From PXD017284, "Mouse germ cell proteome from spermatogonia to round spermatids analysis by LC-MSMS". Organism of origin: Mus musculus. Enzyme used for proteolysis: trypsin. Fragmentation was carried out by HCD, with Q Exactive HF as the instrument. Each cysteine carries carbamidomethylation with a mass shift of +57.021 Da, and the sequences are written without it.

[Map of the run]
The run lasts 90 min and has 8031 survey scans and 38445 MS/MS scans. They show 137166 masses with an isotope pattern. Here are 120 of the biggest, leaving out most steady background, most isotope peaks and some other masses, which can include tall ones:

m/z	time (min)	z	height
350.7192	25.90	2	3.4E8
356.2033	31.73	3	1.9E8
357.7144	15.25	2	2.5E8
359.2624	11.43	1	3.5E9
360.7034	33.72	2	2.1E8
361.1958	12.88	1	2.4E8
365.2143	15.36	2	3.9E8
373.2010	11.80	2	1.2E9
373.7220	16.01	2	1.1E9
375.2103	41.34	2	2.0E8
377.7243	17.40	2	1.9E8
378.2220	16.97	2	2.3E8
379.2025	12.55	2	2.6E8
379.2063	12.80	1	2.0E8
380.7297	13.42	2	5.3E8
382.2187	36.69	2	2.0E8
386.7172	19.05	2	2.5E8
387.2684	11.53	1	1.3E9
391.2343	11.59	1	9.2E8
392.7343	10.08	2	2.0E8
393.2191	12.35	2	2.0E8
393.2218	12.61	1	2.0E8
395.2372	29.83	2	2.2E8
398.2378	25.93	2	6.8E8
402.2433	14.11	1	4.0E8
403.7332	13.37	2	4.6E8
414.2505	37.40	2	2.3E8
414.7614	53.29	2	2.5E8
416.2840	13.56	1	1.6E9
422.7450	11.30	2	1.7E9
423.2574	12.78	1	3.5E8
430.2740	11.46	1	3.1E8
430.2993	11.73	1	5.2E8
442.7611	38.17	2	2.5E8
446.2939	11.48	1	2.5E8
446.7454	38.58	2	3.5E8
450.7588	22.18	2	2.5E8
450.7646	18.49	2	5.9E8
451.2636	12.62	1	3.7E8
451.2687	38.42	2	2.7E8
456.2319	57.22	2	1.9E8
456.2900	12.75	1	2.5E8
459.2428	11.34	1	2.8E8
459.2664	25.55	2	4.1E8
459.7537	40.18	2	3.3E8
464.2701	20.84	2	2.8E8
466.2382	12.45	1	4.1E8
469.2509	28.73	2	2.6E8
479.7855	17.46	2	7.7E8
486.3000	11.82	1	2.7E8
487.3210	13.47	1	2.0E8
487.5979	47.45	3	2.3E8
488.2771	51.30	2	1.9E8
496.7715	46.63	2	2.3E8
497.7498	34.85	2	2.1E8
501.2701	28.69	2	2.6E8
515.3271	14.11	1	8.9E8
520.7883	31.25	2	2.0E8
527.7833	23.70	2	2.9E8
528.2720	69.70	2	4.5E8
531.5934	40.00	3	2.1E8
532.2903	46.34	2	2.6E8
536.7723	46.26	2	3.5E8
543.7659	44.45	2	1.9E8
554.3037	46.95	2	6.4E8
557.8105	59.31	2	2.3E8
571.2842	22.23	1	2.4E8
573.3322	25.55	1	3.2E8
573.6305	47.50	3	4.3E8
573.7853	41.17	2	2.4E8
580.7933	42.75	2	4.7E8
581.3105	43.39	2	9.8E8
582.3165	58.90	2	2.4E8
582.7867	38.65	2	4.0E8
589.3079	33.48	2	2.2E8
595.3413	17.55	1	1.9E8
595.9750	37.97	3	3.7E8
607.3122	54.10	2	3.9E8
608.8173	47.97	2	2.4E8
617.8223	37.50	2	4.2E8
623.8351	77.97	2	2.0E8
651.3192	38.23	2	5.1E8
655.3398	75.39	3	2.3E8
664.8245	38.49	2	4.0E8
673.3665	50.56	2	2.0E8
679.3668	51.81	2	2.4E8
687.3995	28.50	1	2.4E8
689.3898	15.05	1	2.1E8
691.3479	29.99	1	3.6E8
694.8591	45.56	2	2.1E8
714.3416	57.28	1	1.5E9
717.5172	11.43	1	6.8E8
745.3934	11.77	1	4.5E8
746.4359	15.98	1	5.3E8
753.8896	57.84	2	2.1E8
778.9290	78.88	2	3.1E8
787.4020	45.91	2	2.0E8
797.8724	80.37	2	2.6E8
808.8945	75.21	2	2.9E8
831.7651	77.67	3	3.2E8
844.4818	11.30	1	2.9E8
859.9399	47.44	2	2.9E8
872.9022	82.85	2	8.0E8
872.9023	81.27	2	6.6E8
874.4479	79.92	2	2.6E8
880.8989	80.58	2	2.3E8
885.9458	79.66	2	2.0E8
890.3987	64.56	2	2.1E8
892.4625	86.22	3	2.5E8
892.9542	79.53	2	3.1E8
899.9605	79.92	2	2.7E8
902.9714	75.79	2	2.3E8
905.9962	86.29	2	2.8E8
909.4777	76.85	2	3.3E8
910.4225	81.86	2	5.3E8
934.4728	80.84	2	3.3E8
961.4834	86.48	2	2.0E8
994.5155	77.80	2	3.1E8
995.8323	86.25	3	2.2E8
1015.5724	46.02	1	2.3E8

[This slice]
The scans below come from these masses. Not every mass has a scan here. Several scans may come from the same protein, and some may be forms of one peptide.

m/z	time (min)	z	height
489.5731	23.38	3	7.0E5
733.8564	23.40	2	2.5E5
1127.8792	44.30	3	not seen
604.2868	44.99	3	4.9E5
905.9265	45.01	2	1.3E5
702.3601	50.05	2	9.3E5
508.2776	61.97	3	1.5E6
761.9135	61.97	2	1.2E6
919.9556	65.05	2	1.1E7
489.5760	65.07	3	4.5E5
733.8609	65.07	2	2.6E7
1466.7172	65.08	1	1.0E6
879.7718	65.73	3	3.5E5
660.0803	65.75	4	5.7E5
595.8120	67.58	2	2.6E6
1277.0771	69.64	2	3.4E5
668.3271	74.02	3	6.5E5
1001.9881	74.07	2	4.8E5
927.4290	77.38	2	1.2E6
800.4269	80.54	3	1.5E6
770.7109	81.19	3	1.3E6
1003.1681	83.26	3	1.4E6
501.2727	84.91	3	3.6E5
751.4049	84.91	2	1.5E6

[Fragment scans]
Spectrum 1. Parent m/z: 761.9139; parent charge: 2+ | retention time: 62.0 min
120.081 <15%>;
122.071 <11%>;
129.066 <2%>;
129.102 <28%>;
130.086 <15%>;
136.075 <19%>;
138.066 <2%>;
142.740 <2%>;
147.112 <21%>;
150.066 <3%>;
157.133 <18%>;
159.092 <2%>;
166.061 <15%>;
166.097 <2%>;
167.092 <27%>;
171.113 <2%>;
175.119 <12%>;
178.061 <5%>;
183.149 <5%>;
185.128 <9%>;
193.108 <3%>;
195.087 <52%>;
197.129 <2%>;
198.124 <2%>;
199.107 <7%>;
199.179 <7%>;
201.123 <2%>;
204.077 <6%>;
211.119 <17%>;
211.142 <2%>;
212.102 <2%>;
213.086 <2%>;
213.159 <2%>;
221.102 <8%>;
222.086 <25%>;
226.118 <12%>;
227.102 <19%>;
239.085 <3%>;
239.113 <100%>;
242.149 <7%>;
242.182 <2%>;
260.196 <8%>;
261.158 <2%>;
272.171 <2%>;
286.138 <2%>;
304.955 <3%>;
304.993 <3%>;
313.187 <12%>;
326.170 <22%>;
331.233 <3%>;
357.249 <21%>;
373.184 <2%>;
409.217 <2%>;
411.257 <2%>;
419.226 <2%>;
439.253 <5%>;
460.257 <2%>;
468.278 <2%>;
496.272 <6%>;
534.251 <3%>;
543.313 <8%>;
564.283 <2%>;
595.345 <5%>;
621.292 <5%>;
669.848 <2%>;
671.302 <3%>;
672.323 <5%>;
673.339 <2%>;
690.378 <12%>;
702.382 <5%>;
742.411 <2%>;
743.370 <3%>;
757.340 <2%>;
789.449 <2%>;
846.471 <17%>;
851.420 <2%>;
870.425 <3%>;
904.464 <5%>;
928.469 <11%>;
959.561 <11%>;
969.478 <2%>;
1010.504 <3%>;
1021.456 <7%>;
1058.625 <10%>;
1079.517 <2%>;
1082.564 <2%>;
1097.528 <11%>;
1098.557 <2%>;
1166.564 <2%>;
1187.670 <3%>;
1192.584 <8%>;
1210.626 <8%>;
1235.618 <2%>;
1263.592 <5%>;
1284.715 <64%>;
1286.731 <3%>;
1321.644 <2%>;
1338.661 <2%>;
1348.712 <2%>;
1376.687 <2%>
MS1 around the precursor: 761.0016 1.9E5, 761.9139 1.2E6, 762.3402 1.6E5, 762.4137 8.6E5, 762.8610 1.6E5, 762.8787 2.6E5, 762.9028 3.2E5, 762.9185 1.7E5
Fragment annotation: 147.112 -> y1, 260.196 -> y2, 357.249 -> y3, 543.313 -> y5, 690.378 -> y6, 789.449 -> y7, 846.471 -> y8, 959.561 -> y9, 1058.625 -> y10, 1187.670 -> y11, 1284.715 -> y12, 239.113 -> b2, 564.283 -> b5, 129.102 -> y1-H2O, 130.086 -> y1-NH3, 468.278 -> y4-H2O, 702.382 -> y13-H2O^2+, 221.102 -> b2-H2O, 211.119 -> a2, 171.113 -> internal IG, 183.149 -> internal PL-CO, 199.107 -> internal PE-CO, 211.142 -> internal PL, 213.159 -> internal VI, 227.102 -> internal PE, 326.170 -> internal PEV, 439.253 -> internal PEVI, 496.272 -> internal PEVIG, 595.345 -> internal PEVIGV, 120.081 -> imm(F)
Suggested sequence: THPEVIGVFGEPLK
Confidence in the match: secure
Source protein: Mitochondrial import inner membrane translocase subunit Tim21 (Timm21, Q8CCM6)

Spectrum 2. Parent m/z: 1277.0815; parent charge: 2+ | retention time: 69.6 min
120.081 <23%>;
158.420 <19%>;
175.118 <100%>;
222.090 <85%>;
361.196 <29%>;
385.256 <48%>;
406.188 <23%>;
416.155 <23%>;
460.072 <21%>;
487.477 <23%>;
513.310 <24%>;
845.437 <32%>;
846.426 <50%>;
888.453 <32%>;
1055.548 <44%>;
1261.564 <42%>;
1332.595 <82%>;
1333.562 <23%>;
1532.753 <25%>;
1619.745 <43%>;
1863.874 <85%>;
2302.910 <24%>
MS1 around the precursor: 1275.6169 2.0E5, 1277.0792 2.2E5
Fragment annotation: 175.118 -> y1, 385.256 -> y3, 513.310 -> y4, 888.453 -> y8, 1261.564 -> y12, 1332.595 -> y13, 1532.753 -> y15, 1619.745 -> y16, 1863.874 -> y18, 120.081 -> imm(F)
Suggested sequence: EQFGNNPFSSLAGNSDNSSSQPLR
Confidence in the match: probable
Source protein: Ubiquilin-4 (Ubqln4, Q99NB8)

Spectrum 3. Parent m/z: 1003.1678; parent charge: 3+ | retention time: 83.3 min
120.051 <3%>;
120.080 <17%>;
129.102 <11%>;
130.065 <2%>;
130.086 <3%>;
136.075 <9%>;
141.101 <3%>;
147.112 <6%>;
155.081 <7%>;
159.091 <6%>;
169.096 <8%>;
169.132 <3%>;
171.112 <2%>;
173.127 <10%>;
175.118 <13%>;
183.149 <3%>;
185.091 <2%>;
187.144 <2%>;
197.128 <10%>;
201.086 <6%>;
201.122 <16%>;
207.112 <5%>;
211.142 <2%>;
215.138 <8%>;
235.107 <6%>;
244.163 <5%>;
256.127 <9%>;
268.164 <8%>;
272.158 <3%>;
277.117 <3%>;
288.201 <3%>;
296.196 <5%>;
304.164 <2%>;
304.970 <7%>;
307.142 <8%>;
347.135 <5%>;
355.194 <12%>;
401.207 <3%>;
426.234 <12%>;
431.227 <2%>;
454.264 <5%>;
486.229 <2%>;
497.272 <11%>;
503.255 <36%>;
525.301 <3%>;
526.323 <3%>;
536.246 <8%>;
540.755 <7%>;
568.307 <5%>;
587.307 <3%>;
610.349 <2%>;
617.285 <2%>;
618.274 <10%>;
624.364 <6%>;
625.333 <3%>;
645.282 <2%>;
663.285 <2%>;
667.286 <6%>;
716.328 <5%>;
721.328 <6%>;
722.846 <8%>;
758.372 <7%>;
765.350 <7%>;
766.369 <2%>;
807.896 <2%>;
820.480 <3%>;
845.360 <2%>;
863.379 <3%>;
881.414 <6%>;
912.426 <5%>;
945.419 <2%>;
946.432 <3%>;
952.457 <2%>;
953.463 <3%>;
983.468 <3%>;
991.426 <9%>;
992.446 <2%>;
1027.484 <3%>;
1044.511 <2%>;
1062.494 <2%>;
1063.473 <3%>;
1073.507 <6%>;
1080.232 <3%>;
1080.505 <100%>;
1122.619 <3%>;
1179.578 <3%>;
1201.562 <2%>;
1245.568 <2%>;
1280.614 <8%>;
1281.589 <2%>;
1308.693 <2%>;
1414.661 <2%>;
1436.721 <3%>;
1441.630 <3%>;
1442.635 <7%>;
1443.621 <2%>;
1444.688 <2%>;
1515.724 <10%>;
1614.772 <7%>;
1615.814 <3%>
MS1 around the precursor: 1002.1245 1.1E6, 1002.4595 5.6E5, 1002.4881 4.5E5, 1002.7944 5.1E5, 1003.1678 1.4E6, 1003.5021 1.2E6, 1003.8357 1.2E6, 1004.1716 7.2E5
Fragment annotation: 175.118 -> y1, 304.164 -> y2, 503.255 -> y4, 618.274 -> y5, 765.350 -> y6, 912.426 -> y7, 983.468 -> y8, 1080.505 -> y9, 540.755 -> y9^2+, 1179.578 -> y10, 1280.614 -> y11, 201.122 -> b2, 272.158 -> b3, 401.207 -> b4, 663.285 -> b6, 863.379 -> b8, 991.426 -> b9, 1201.562 -> b11, 1444.688 -> b13, 722.846 -> b13^2+, 1515.724 -> b14, 758.372 -> b14^2+, 1614.772 -> b15, 807.896 -> b15^2+, 486.229 -> y4-NH3, 1062.494 -> y9-H2O, 1063.473 -> y9-NH3, 645.282 -> b6-H2O, 716.328 -> b7-H2O, 845.360 -> b8-H2O, 173.127 -> a2, 244.163 -> a3, 141.101 -> internal PA-CO, 169.096 -> internal PA, 169.132 -> internal VP-CO, 171.112 -> internal AV, 183.149 -> internal PI-CO, 187.144 -> internal IT-CO, 197.128 -> internal VP, 201.086 -> internal AE, 211.142 -> internal PI, 215.138 -> internal IT, 268.164 -> internal VPA, 454.264 -> internal PIKD, 525.301 -> internal PIKDA, 624.364 -> internal PIKDAV, 120.080 -> imm(F)
Suggested sequence: SLAEDFAEQPIKDAVITVPAFFN(+0.98)QAER
Confidence in the match: secure
Source protein: Hypoxia up-regulated protein 1 (Hyou1, Q9JKR6)

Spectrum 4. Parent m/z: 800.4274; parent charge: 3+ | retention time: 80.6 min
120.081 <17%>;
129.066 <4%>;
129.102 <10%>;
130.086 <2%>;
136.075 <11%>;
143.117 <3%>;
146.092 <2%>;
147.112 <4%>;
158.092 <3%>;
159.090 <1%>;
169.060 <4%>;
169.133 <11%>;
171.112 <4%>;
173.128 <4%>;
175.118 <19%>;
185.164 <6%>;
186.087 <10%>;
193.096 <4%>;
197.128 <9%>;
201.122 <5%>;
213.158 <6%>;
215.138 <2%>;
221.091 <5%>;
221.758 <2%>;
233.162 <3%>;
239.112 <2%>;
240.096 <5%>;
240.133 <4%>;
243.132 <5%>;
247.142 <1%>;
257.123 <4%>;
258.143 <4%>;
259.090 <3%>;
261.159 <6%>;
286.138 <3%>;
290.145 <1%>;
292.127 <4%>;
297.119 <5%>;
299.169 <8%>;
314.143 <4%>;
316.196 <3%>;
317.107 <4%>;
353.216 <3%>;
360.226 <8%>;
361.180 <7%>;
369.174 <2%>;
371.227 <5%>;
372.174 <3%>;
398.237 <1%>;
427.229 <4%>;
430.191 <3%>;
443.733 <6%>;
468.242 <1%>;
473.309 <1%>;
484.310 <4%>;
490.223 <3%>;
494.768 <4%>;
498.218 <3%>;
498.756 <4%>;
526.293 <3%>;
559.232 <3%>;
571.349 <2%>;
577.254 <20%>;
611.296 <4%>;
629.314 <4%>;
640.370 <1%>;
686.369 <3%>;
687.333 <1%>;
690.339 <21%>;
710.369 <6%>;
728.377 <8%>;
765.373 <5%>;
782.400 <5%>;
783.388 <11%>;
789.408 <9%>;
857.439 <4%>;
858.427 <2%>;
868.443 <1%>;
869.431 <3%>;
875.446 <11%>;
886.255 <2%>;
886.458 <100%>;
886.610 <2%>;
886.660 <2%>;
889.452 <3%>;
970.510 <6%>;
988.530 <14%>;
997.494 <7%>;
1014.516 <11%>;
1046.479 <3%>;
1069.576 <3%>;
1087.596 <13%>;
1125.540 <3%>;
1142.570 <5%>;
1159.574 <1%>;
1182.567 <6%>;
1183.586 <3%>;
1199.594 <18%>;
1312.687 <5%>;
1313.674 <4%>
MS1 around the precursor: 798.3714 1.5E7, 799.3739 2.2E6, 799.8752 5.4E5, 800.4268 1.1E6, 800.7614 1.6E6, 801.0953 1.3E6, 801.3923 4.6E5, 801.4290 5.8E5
Fragment annotation: 175.118 -> y1, 290.145 -> y2, 361.180 -> y3, 490.223 -> y4, 577.254 -> y5, 690.339 -> y6, 789.408 -> y7, 886.458 -> y8, 443.733 -> y8^2+, 1014.516 -> y9, 1142.570 -> y10, 1199.594 -> y11, 1312.687 -> y12, 258.143 -> b2, 629.314 -> b5, 728.377 -> b6, 875.446 -> b7, 988.530 -> b8, 494.768 -> b8^2+, 1087.596 -> b9, 158.092 -> y1-NH3, 868.443 -> y8-H2O, 869.431 -> y8-NH3, 997.494 -> y9-NH3, 498.756 -> y9-H2O^2+, 1125.540 -> y10-NH3, 1182.567 -> y11-NH3, 240.133 -> b2-H2O, 369.174 -> b3-H2O, 498.218 -> b4-H2O, 611.296 -> b5-H2O, 710.369 -> b6-H2O, 857.439 -> b7-H2O, 858.427 -> b7-NH3, 970.510 -> b8-H2O, 143.117 -> internal LG-CO, 169.133 -> internal PV-CO, 171.112 -> internal LG, 173.128 -> internal IS-CO, 185.164 -> internal LV-CO, 186.087 -> internal GQ, 197.128 -> internal PV, 201.122 -> internal IS, 213.158 -> internal LV, 215.138 -> internal EL-CO, 233.162 -> internal FL-CO, 243.132 -> internal EL, 247.142 -> internal VF, 257.123 -> internal QQ, 259.090 -> internal EE, 261.159 -> internal FL, 299.169 -> internal LGQ, 314.143 -> internal GQQ, 360.226 -> internal LVF, 372.174 -> internal EEL, 398.237 -> internal VLGQ, 427.229 -> internal LGQQ, 473.309 -> internal LVFL, 120.081 -> imm(F)
Suggested sequence: EKEELVFLVLGQQPVISEADR
Confidence in the match: secure
Source protein: E3 ubiquitin-protein ligase rififylin (Rffl, Q6ZQM0)

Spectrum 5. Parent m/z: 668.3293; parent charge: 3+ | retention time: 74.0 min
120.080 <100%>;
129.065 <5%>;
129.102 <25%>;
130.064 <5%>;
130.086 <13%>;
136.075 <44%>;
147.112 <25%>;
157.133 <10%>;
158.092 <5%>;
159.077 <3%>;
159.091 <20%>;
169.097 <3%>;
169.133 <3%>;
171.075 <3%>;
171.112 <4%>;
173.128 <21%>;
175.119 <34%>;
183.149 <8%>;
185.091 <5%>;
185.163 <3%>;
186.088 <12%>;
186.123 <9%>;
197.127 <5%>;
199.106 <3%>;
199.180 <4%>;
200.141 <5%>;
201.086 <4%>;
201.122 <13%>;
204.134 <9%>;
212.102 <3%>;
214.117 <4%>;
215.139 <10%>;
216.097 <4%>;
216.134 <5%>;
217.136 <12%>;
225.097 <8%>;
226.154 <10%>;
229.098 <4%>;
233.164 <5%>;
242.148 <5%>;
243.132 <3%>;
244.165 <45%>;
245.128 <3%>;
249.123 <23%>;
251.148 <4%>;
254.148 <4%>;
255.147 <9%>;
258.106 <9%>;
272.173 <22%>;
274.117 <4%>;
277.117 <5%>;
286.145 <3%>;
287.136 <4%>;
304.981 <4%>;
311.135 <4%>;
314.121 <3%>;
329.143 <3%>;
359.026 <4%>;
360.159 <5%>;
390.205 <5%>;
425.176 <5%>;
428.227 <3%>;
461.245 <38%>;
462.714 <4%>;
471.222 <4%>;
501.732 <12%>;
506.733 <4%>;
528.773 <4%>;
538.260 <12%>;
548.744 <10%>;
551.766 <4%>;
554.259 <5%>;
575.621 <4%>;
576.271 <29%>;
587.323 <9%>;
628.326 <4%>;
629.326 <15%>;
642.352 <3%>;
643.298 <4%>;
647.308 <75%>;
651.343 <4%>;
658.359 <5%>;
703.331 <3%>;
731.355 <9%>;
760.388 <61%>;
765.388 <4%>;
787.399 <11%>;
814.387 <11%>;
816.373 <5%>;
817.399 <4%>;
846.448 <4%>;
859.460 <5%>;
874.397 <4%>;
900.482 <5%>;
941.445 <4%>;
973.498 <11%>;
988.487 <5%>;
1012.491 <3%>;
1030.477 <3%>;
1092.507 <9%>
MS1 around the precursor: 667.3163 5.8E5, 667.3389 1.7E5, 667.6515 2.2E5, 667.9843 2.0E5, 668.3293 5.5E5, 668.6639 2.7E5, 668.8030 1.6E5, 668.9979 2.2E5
Fragment annotation: 175.119 -> y1, 390.205 -> y3, 461.245 -> y4, 576.271 -> y5, 647.308 -> y6, 760.388 -> y7, 859.460 -> y8, 973.498 -> y9, 428.227 -> b3, 1030.477 -> b9, 158.092 -> y1-NH3, 272.173 -> a2, 258.106 -> internal ADA, 287.136 -> internal TAN, 311.135 -> internal QEA-H2O, 329.143 -> internal QEA, 159.091 -> imm(W)
Suggested sequence: WLQEAETTANVLADASQR
Confidence in the match: secure
Source protein: Utrophin (Utrn, E9Q6R7)
Likely interfering peptide: LHEDHLEQVLEAAAQAAR/3 at m/z 667.67, with 251.148 -> b2, 587.323 -> y6, 658.359 -> y7, 787.399 -> y8, 874.397 -> b7, 900.482 -> y9

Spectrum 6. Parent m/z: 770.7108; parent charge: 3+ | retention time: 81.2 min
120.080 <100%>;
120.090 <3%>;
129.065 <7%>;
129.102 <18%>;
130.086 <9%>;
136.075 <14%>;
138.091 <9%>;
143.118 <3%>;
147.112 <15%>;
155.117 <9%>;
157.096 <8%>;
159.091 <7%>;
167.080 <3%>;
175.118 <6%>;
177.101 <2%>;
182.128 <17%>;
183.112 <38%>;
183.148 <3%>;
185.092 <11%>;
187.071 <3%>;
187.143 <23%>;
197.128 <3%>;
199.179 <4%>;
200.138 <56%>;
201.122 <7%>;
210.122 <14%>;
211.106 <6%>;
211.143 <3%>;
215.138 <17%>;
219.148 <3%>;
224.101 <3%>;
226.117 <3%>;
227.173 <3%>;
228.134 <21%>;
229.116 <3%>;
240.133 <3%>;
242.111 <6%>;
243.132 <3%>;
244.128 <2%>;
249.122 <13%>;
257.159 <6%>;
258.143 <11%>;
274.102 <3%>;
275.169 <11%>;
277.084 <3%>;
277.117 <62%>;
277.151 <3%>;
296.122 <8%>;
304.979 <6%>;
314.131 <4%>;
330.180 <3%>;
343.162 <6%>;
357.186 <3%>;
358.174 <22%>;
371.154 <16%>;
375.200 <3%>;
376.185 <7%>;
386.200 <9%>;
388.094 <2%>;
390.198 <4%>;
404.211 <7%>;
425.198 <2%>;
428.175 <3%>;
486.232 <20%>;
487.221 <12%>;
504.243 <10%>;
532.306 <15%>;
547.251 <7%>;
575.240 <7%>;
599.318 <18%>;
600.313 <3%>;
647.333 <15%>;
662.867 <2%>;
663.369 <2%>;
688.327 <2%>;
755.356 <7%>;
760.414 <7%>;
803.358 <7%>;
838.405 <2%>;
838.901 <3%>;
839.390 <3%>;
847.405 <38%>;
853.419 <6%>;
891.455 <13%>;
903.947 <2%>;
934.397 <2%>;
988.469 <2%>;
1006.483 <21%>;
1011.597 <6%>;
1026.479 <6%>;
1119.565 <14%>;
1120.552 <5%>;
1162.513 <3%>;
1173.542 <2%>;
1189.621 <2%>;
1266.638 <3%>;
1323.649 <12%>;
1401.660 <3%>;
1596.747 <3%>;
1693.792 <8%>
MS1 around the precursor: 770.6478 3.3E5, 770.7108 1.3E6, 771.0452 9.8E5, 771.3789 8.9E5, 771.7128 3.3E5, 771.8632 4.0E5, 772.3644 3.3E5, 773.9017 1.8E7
Fragment annotation: 147.112 -> y1, 275.169 -> y2, 138.091 -> y2^2+, 404.211 -> y3, 532.306 -> y4, 647.333 -> y5, 760.414 -> y6, 891.455 -> y7, 1006.483 -> y8, 1119.565 -> y9, 1266.638 -> y10, 1323.649 -> y11, 755.356 -> y13^2+, 1596.747 -> y14, 1693.792 -> y15, 847.405 -> y15^2+, 903.947 -> y16^2+, 228.134 -> b2, 375.200 -> b3, 504.243 -> b4, 129.102 -> y1-H2O, 130.086 -> y1-NH3, 257.159 -> y2-H2O, 258.143 -> y2-NH3, 386.200 -> y3-H2O, 988.469 -> y8-H2O, 838.405 -> y15-H2O^2+, 838.901 -> y15-NH3^2+, 210.122 -> b2-H2O, 211.106 -> b2-NH3, 357.186 -> b3-H2O, 358.174 -> b3-NH3, 486.232 -> b4-H2O, 487.221 -> b4-NH3, 599.318 -> b5-H2O, 1026.479 -> b10-H2O, 1173.542 -> b11-H2O, 1401.660 -> b13-H2O, 200.138 -> a2, 157.096 -> internal PS-CO, 167.080 -> internal PS-H2O, 183.148 -> internal IP-CO, 185.092 -> internal PS, 187.071 -> internal GE, 201.122 -> internal LD-CO, 211.143 -> internal IP, 215.138 -> internal EI-CO, 224.101 -> internal PSG-H2O, 229.116 -> internal LD, 242.111 -> internal PSG, 243.132 -> internal EI, 244.128 -> internal DK, 249.122 -> internal FE-CO, 274.102 -> internal SGE, 277.117 -> internal FE, 371.154 -> internal PSGE, 376.185 -> internal VFE, 390.198 -> internal FEI, 428.175 -> internal PSGEG, 575.240 -> internal PSGEGF, 120.080 -> imm(F)
Suggested sequence: QVFEIPSGEGFLDMIDKEQK
Confidence in the match: secure
Source protein: Phosducin-like protein (Pdcl, Q9DBX2)

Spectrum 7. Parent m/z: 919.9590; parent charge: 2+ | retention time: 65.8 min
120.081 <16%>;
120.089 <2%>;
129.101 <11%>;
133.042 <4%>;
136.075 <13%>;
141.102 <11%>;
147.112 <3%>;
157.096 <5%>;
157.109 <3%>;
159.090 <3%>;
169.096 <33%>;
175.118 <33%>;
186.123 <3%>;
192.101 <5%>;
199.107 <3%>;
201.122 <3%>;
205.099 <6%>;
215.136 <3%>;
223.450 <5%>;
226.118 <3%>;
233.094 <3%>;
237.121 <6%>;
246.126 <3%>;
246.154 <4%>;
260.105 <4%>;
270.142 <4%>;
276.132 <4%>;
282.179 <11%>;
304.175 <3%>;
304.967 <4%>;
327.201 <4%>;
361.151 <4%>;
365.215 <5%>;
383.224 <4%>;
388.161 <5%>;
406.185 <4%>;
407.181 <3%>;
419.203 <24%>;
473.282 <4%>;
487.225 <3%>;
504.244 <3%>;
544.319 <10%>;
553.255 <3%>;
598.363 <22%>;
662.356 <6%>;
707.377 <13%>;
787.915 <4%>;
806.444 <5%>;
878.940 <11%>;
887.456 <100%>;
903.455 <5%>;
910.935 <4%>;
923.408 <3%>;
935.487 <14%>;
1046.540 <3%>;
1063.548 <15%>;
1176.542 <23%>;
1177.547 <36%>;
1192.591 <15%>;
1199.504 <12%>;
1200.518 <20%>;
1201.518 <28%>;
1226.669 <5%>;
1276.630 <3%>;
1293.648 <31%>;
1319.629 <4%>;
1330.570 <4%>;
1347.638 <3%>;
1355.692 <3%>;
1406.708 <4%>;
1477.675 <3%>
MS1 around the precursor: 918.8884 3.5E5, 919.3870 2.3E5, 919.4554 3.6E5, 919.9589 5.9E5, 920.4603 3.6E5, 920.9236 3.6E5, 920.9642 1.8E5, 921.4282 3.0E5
Fragment annotation: 175.118 -> y1, 246.154 -> y2, 473.282 -> y4, 544.319 -> y5, 707.377 -> y6, 806.444 -> y7, 935.487 -> y8, 1063.548 -> y9, 1192.591 -> y10, 1293.648 -> y11, 1406.708 -> y12, 787.915 -> y14^2+, 157.109 -> y1-H2O, 1046.540 -> y9-NH3, 1276.630 -> y11-NH3, 1477.675 -> b13-NH3, 237.121 -> a2, 270.142 -> internal TPA, 282.179 -> internal PAL, 383.224 -> internal TPAL, 136.075 -> imm(Y)
Suggested sequence: YTPALTEQEVYAQVAR
Confidence in the match: secure
Source protein: Paired amphipathic helix protein Sin3a (Sin3a, Q60520)

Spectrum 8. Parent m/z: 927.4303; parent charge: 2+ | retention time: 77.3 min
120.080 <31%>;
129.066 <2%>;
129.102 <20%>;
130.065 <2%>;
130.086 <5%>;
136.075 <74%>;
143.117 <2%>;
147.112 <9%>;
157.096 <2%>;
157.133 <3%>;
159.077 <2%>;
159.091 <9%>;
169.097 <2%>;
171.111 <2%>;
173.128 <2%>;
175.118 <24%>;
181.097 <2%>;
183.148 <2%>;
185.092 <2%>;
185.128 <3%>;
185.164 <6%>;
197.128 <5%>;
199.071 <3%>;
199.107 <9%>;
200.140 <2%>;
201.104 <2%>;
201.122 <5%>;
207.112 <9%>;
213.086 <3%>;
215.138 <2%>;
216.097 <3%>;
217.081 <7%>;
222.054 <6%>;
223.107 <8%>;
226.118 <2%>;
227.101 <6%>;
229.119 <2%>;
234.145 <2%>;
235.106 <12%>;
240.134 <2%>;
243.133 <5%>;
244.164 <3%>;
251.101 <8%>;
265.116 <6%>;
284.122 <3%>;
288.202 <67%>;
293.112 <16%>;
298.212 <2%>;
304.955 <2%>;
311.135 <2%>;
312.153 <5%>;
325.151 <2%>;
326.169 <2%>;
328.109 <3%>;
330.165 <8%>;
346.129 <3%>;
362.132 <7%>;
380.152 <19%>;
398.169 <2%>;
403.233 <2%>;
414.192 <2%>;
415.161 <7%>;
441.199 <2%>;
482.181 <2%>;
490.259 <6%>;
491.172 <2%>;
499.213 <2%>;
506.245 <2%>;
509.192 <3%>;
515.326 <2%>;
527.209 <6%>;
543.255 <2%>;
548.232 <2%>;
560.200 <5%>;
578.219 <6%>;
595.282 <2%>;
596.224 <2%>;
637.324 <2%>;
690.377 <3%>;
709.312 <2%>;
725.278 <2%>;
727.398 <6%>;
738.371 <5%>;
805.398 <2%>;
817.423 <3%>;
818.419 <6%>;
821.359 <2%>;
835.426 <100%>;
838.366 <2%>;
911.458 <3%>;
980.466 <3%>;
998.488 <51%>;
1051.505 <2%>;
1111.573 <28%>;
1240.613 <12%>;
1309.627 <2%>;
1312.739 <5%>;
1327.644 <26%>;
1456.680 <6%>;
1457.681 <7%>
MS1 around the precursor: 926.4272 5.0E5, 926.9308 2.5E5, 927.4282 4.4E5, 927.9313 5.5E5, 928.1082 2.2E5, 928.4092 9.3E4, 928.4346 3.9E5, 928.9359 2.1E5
Fragment annotation: 175.118 -> y1, 288.202 -> y2, 490.259 -> y4, 637.324 -> y5, 738.371 -> y6, 835.426 -> y7, 998.488 -> y8, 1111.573 -> y9, 1240.613 -> y10, 1327.644 -> y11, 1456.680 -> y12, 235.106 -> b2, 398.169 -> b3, 527.209 -> b4, 817.423 -> y7-H2O, 1309.627 -> y11-H2O, 725.278 -> b6-H2O, 207.112 -> a2, 499.213 -> a4, 171.111 -> internal PT-CO, 181.097 -> internal PT-H2O, 199.071 -> internal ES-H2O, 199.107 -> internal PT, 201.122 -> internal DI-CO, 215.138 -> internal EL-CO, 217.081 -> internal ES, 223.107 -> internal SY-CO, 229.119 -> internal DI, 243.133 -> internal EL, 251.101 -> internal SY, 265.116 -> internal YE-CO, 293.112 -> internal YE, 312.153 -> internal SEL-H2O, 330.165 -> internal SEL, 548.232 -> internal PTFSD, 120.080 -> imm(F), 136.075 -> imm(Y), 1457.681 -> y12 isotope
Suggested sequence: FSYESELYPTFSDIR
Confidence in the match: secure
Source protein: Serine/threonine-protein kinase RIO2 (Riok2, Q9CQS5)

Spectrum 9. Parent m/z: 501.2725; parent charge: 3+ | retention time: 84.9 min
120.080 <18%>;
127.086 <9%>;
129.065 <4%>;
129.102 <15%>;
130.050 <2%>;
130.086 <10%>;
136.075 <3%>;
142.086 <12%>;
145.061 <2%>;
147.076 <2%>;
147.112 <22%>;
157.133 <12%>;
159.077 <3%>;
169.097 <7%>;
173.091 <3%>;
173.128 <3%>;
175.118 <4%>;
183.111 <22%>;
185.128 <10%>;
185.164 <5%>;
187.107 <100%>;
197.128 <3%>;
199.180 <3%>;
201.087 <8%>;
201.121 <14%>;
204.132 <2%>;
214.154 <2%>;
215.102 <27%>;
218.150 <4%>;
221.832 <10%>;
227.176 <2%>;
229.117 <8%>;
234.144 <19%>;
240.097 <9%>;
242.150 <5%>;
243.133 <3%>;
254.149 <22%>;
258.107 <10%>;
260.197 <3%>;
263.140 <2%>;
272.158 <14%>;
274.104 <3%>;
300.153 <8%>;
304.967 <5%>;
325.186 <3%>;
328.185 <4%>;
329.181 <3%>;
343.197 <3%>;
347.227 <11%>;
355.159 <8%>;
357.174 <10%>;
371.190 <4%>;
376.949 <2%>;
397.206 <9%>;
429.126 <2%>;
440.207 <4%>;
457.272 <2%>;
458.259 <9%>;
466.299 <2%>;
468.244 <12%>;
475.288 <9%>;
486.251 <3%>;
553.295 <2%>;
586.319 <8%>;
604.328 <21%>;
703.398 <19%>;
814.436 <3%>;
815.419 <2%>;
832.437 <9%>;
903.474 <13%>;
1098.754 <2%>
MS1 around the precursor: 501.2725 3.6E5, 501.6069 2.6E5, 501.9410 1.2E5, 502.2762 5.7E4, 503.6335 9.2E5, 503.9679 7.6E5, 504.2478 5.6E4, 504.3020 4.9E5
Fragment annotation: 147.112 -> y1, 234.144 -> y2, 347.227 -> y3, 475.288 -> y4, 604.328 -> y5, 703.398 -> y6, 832.437 -> y7, 903.474 -> y8, 215.102 -> b2, 328.185 -> b3, 486.251 -> b5, 129.102 -> y1-H2O, 130.086 -> y1-NH3, 457.272 -> y4-H2O, 458.259 -> y4-NH3, 586.319 -> y5-H2O, 343.197 -> y6-H2O^2+, 397.206 -> b4-H2O, 468.244 -> b5-H2O, 187.107 -> a2, 157.133 -> internal AL-CO, 159.077 -> internal SA, 173.091 -> internal AE-CO, 173.128 -> internal LS-CO, 183.111 -> internal LS-H2O, 185.128 -> internal AL, 201.087 -> internal AE, 201.121 -> internal LS, 214.154 -> internal QL-CO, 229.117 -> internal EV, 240.097 -> internal EQ-H2O, 242.150 -> internal QL, 254.149 -> internal LSA-H2O, 258.107 -> internal EQ, 272.158 -> internal LSA, 300.153 -> internal AEV, 329.181 -> internal QLS, 357.174 -> internal VEQ, 371.190 -> internal EQL
Suggested sequence: DVLSALAEVEQLSK
Confidence in the match: secure
Source protein: Laminin subunit beta-1 (Lamb1, P02469)

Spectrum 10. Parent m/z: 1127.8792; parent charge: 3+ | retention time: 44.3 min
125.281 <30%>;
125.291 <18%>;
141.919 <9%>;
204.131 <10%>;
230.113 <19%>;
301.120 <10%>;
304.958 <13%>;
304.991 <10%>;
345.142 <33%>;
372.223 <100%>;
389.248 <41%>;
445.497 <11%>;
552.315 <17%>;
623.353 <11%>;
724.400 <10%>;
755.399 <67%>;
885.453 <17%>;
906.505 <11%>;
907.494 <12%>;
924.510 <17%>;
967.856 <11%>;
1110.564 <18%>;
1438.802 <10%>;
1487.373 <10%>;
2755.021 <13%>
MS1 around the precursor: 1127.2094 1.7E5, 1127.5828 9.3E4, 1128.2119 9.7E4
Fragment annotation: 204.131 -> y2, 372.223 -> y4, 1438.802 -> y15, 230.113 -> b2, 345.142 -> b3
Suggested sequence: TQDPSSPCTTPSPTTQSPAPSAIKDSPSAIPAGK as its M+2 isotope
Confidence in the match: uncertain
Source protein: Chromatin assembly factor 1 subunit B (Chaf1b, Q9D0N7), if the peptide is right

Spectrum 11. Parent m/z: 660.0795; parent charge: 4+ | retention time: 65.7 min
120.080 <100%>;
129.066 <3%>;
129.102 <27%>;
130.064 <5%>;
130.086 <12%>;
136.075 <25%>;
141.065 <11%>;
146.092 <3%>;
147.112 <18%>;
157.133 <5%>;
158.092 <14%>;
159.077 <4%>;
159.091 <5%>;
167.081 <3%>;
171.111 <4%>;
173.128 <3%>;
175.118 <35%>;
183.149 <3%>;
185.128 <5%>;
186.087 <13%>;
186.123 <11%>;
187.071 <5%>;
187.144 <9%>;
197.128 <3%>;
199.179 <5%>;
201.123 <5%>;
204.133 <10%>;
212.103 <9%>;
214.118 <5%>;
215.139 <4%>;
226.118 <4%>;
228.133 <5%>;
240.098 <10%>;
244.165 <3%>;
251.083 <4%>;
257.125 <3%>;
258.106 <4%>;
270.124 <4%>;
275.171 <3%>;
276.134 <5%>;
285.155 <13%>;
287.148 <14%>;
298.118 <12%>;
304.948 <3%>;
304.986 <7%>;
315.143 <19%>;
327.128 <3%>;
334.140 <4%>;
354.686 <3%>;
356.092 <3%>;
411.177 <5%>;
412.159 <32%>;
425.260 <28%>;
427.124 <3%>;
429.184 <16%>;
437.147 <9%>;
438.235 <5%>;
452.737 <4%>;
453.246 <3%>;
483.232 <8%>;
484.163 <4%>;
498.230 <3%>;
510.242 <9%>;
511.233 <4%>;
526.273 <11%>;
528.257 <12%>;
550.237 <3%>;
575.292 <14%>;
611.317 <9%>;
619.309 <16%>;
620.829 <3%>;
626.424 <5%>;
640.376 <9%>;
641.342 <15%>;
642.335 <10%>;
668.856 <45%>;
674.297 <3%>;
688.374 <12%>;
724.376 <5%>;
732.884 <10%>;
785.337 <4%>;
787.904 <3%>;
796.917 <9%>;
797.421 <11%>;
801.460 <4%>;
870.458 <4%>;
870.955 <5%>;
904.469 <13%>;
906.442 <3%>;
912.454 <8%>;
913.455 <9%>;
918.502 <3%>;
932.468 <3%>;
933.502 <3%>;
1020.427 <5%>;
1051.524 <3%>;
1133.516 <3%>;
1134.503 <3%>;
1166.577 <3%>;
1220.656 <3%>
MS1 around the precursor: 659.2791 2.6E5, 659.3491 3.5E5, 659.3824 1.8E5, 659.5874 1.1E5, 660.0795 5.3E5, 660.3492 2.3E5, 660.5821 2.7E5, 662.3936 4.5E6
Fragment annotation: 175.118 -> y1, 425.260 -> y3, 913.455 -> y7, 668.856 -> y11^2+, 732.884 -> y12^2+, 796.917 -> y13^2+, 870.458 -> y14^2+, 186.087 -> b2, 285.155 -> b3, 785.337 -> b7, 526.273 -> y8-H2O^2+, 611.317 -> y10-H2O^2+, 724.376 -> y12-NH3^2+, 787.904 -> y13-H2O^2+, 158.092 -> a2, 120.080 -> imm(F), 797.421 -> y13^2+ isotope, 870.955 -> y14^2+ isotope
Suggested sequence: NAVQQEDLFQQPGLRPEFDHIR
Confidence in the match: probable
Source protein: Type II inositol 1,4,5-trisphosphate 5-phosphatase (Inpp5b, Q8K337)

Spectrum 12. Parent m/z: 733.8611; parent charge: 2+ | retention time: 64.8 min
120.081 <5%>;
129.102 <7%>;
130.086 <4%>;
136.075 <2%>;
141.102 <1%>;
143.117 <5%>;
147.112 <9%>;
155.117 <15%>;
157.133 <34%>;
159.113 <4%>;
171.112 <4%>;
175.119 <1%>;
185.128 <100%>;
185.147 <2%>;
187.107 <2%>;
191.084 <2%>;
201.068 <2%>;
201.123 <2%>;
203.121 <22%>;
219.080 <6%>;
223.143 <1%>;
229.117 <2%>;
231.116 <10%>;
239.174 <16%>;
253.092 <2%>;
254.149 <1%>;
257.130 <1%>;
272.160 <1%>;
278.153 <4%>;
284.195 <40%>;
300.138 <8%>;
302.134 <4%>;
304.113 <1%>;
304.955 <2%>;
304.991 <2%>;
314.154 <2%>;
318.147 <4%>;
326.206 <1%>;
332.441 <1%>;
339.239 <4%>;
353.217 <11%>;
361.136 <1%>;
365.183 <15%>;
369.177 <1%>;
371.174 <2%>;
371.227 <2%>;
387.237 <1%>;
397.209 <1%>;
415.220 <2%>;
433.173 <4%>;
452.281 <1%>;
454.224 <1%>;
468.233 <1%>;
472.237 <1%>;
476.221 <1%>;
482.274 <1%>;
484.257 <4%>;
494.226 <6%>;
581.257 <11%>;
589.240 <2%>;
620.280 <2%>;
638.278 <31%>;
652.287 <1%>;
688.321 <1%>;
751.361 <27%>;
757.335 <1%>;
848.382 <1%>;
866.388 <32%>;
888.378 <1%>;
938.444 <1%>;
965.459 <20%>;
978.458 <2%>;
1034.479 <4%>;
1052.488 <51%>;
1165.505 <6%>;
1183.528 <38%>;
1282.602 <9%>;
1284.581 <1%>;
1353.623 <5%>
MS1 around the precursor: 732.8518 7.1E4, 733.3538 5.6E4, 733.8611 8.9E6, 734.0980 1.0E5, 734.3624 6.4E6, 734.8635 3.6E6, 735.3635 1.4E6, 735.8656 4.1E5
Fragment annotation: 147.112 -> y1, 278.153 -> y2, 365.183 -> y3, 494.226 -> y4, 581.257 -> y5, 638.278 -> y6, 751.361 -> y7, 866.388 -> y8, 965.459 -> y9, 1052.488 -> y10, 1183.528 -> y11, 1282.602 -> y12, 1353.623 -> y13, 185.128 -> b2, 284.195 -> b3, 129.102 -> y1-H2O, 130.086 -> y1-NH3, 848.382 -> y8-H2O, 1034.479 -> y10-H2O, 484.257 -> b5-H2O, 157.133 -> a2, 143.117 -> internal AV-CO, 159.113 -> internal SV-CO, 171.112 -> internal AV, 187.107 -> internal SV, 191.084 -> internal MS-CO, 201.068 -> internal MS-H2O, 201.123 -> internal DL-CO, 203.121 -> internal VM-CO, 219.080 -> internal MS, 229.117 -> internal DL, 231.116 -> internal VM, 300.138 -> internal VMS-H2O, 302.134 -> internal SVD, 304.113 -> internal SES, 318.147 -> internal VMS, 361.136 -> internal GSES, 433.173 -> internal MSVD
Suggested sequence: LAVMSVDLGSESMK
Confidence in the match: secure
Source protein: Hypoxia up-regulated protein 1 (Hyou1, Q9JKR6)

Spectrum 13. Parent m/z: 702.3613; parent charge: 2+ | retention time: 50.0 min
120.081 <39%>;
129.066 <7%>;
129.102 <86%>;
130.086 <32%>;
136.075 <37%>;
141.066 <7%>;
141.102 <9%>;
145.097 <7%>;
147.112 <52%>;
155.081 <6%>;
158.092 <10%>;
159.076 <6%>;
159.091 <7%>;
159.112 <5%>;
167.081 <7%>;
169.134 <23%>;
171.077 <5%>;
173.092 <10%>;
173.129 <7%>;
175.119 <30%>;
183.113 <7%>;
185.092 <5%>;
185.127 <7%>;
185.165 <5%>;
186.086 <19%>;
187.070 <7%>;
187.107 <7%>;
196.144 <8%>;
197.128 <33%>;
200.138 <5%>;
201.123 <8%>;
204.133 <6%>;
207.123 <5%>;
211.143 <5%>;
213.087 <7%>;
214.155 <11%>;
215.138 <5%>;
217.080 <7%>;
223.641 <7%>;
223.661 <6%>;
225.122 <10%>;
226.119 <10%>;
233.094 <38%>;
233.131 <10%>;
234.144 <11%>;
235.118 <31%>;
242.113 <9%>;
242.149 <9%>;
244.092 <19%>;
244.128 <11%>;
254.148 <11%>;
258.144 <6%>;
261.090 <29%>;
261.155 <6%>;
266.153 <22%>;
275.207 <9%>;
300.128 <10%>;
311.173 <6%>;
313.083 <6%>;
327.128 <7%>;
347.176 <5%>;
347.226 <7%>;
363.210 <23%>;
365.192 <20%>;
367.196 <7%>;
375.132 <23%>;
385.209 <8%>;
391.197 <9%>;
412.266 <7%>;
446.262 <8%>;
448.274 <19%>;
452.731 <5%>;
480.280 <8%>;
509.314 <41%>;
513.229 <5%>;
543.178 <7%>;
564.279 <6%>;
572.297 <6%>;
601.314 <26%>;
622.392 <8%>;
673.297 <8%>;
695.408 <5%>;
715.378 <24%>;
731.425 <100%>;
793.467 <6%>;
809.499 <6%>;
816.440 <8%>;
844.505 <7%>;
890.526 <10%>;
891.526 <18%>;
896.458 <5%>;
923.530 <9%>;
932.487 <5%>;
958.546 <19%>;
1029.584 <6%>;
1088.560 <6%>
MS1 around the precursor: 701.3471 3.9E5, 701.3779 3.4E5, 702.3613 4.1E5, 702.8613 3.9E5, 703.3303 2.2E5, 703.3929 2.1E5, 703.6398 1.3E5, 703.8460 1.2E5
Fragment annotation: 147.112 -> y1, 234.144 -> y2, 347.226 -> y3, 448.274 -> y4, 731.425 -> y7, 844.505 -> y8, 958.546 -> y9, 1029.584 -> y10, 261.090 -> b2, 375.132 -> b3, 673.297 -> b6, 129.102 -> y1-H2O, 130.086 -> y1-NH3, 543.178 -> b5-NH3, 233.094 -> a2, 300.128 -> internal NAN
Suggested sequence: MENANIPSVTLSK
Confidence in the match: secure
Source protein: Type II inositol 1,4,5-trisphosphate 5-phosphatase (Inpp5b, Q8K337)

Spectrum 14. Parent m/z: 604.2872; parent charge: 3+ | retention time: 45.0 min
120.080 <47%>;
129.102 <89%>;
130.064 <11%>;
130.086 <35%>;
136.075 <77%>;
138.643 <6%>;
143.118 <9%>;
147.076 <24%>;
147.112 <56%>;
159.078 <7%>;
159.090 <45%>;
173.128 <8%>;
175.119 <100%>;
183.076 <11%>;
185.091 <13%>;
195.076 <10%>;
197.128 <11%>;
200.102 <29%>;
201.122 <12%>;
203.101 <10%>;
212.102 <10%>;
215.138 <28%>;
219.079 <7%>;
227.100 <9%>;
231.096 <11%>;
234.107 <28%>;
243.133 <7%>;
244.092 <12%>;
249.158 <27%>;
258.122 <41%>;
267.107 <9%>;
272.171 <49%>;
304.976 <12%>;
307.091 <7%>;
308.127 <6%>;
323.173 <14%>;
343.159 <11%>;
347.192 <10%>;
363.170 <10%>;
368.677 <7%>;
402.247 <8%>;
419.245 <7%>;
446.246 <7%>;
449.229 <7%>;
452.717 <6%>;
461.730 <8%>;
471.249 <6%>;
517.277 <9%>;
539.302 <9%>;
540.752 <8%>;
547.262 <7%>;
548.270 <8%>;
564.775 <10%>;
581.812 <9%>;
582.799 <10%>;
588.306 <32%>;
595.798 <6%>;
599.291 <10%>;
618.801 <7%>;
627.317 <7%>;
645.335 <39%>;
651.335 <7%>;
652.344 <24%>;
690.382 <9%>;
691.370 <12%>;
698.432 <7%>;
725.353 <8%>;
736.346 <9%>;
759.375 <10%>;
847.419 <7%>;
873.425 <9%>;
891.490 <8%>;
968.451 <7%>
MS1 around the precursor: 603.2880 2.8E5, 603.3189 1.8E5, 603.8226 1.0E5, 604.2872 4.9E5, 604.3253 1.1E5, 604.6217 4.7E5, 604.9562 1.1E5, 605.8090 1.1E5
Fragment annotation: 175.119 -> y1, 419.245 -> y3, 645.335 -> y5, 323.173 -> y5^2+, 759.375 -> y6, 873.425 -> y7, 212.102 -> b2, 627.317 -> y5-H2O, 195.076 -> b2-NH3
Suggested sequence: NPEISHM(+15.99)LNNPELMR
Confidence in the match: probable
Source protein: Ubiquilin-4 (Ubqln4, Q99NB8)

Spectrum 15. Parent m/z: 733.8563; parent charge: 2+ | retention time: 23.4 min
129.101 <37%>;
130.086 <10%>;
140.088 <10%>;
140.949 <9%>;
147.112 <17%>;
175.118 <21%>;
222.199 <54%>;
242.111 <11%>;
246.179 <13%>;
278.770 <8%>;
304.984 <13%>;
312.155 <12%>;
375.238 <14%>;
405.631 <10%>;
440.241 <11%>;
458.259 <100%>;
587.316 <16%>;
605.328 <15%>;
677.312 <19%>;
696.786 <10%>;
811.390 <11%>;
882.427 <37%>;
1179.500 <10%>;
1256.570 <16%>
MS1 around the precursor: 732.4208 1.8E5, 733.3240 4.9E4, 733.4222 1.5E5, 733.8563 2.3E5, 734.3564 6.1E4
Fragment annotation: 175.118 -> y1, 811.390 -> y6, 882.427 -> y7, 1256.570 -> y11, 677.312 -> y12^2+, 242.111 -> internal PGS
Suggested sequence: IPGSTEAFSHQHR
Confidence in the match: secure
Source protein: Paired amphipathic helix protein Sin3a (Sin3a, Q60520)

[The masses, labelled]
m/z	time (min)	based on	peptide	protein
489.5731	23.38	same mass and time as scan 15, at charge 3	IPGSTEAFSHQHR	Sin3a
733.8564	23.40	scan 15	IPGSTEAFSHQHR	Sin3a
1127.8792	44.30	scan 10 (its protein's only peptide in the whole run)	TQDPSSPCTTPSPTTQSPAPSAIKDSPSAIPAGK as its M+2 isotope (uncertain)	Chaf1b, if the peptide is right (rests on one peptide)
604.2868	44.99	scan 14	NPEISHM(+15.99)LNNPELMR	Ubqln4
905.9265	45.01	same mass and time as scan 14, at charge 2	NPEISHM(+15.99)LNNPELMR	Ubqln4
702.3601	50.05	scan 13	MENANIPSVTLSK	Inpp5b
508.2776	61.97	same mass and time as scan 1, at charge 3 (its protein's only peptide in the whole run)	THPEVIGVFGEPLK	Timm21 (rests on one peptide)
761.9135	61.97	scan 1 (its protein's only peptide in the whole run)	THPEVIGVFGEPLK	Timm21 (rests on one peptide)
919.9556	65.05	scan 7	YTPALTEQEVYAQVAR	Sin3a
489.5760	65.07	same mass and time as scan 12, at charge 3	LAVMSVDLGSESMK	Hyou1
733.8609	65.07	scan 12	LAVMSVDLGSESMK	Hyou1
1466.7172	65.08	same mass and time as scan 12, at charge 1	LAVMSVDLGSESMK	Hyou1
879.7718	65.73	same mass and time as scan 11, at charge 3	NAVQQEDLFQQPGLRPEFDHIR	Inpp5b
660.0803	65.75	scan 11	NAVQQEDLFQQPGLRPEFDHIR	Inpp5b
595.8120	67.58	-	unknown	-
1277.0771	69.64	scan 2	EQFGNNPFSSLAGNSDNSSSQPLR	Ubqln4
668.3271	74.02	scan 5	WLQEAETTANVLADASQR	Utrn
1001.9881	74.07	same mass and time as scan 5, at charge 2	WLQEAETTANVLADASQR	Utrn
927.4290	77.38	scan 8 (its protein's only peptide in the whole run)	FSYESELYPTFSDIR	Riok2 (rests on one peptide)
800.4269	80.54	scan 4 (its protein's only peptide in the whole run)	EKEELVFLVLGQQPVISEADR	Rffl (rests on one peptide)
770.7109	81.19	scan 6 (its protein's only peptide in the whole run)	QVFEIPSGEGFLDMIDKEQK	Pdcl (rests on one peptide)
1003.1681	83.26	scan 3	SLAEDFAEQPIKDAVITVPAFFN(+0.98)QAER	Hyou1
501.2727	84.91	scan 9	DVLSALAEVEQLSK	Lamb1
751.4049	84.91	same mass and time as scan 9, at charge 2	DVLSALAEVEQLSK	Lamb1

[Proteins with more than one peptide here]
- Scans 2 and 14: 2 peptides of Ubiquilin-4 (Ubqln4, Q99NB8). These scans cover residues 227-241 and 294-317 of its 596 residues.
- Scans 3 and 12: 2 peptides of Hypoxia up-regulated protein 1 (Hyou1, Q9JKR6). These scans cover residues 33-46 and 159-185 of its 999 residues.
- Scans 7 and 15: 2 peptides of Paired amphipathic helix protein Sin3a (Sin3a, Q60520). These scans cover residues 20-32 and 349-364 of its 1274 residues.
- Scans 11 and 13: 2 peptides of Type II inositol 1,4,5-trisphosphate 5-phosphatase (Inpp5b, Q8K337). These scans cover residues 662-674 and 843-864 of its 993 residues.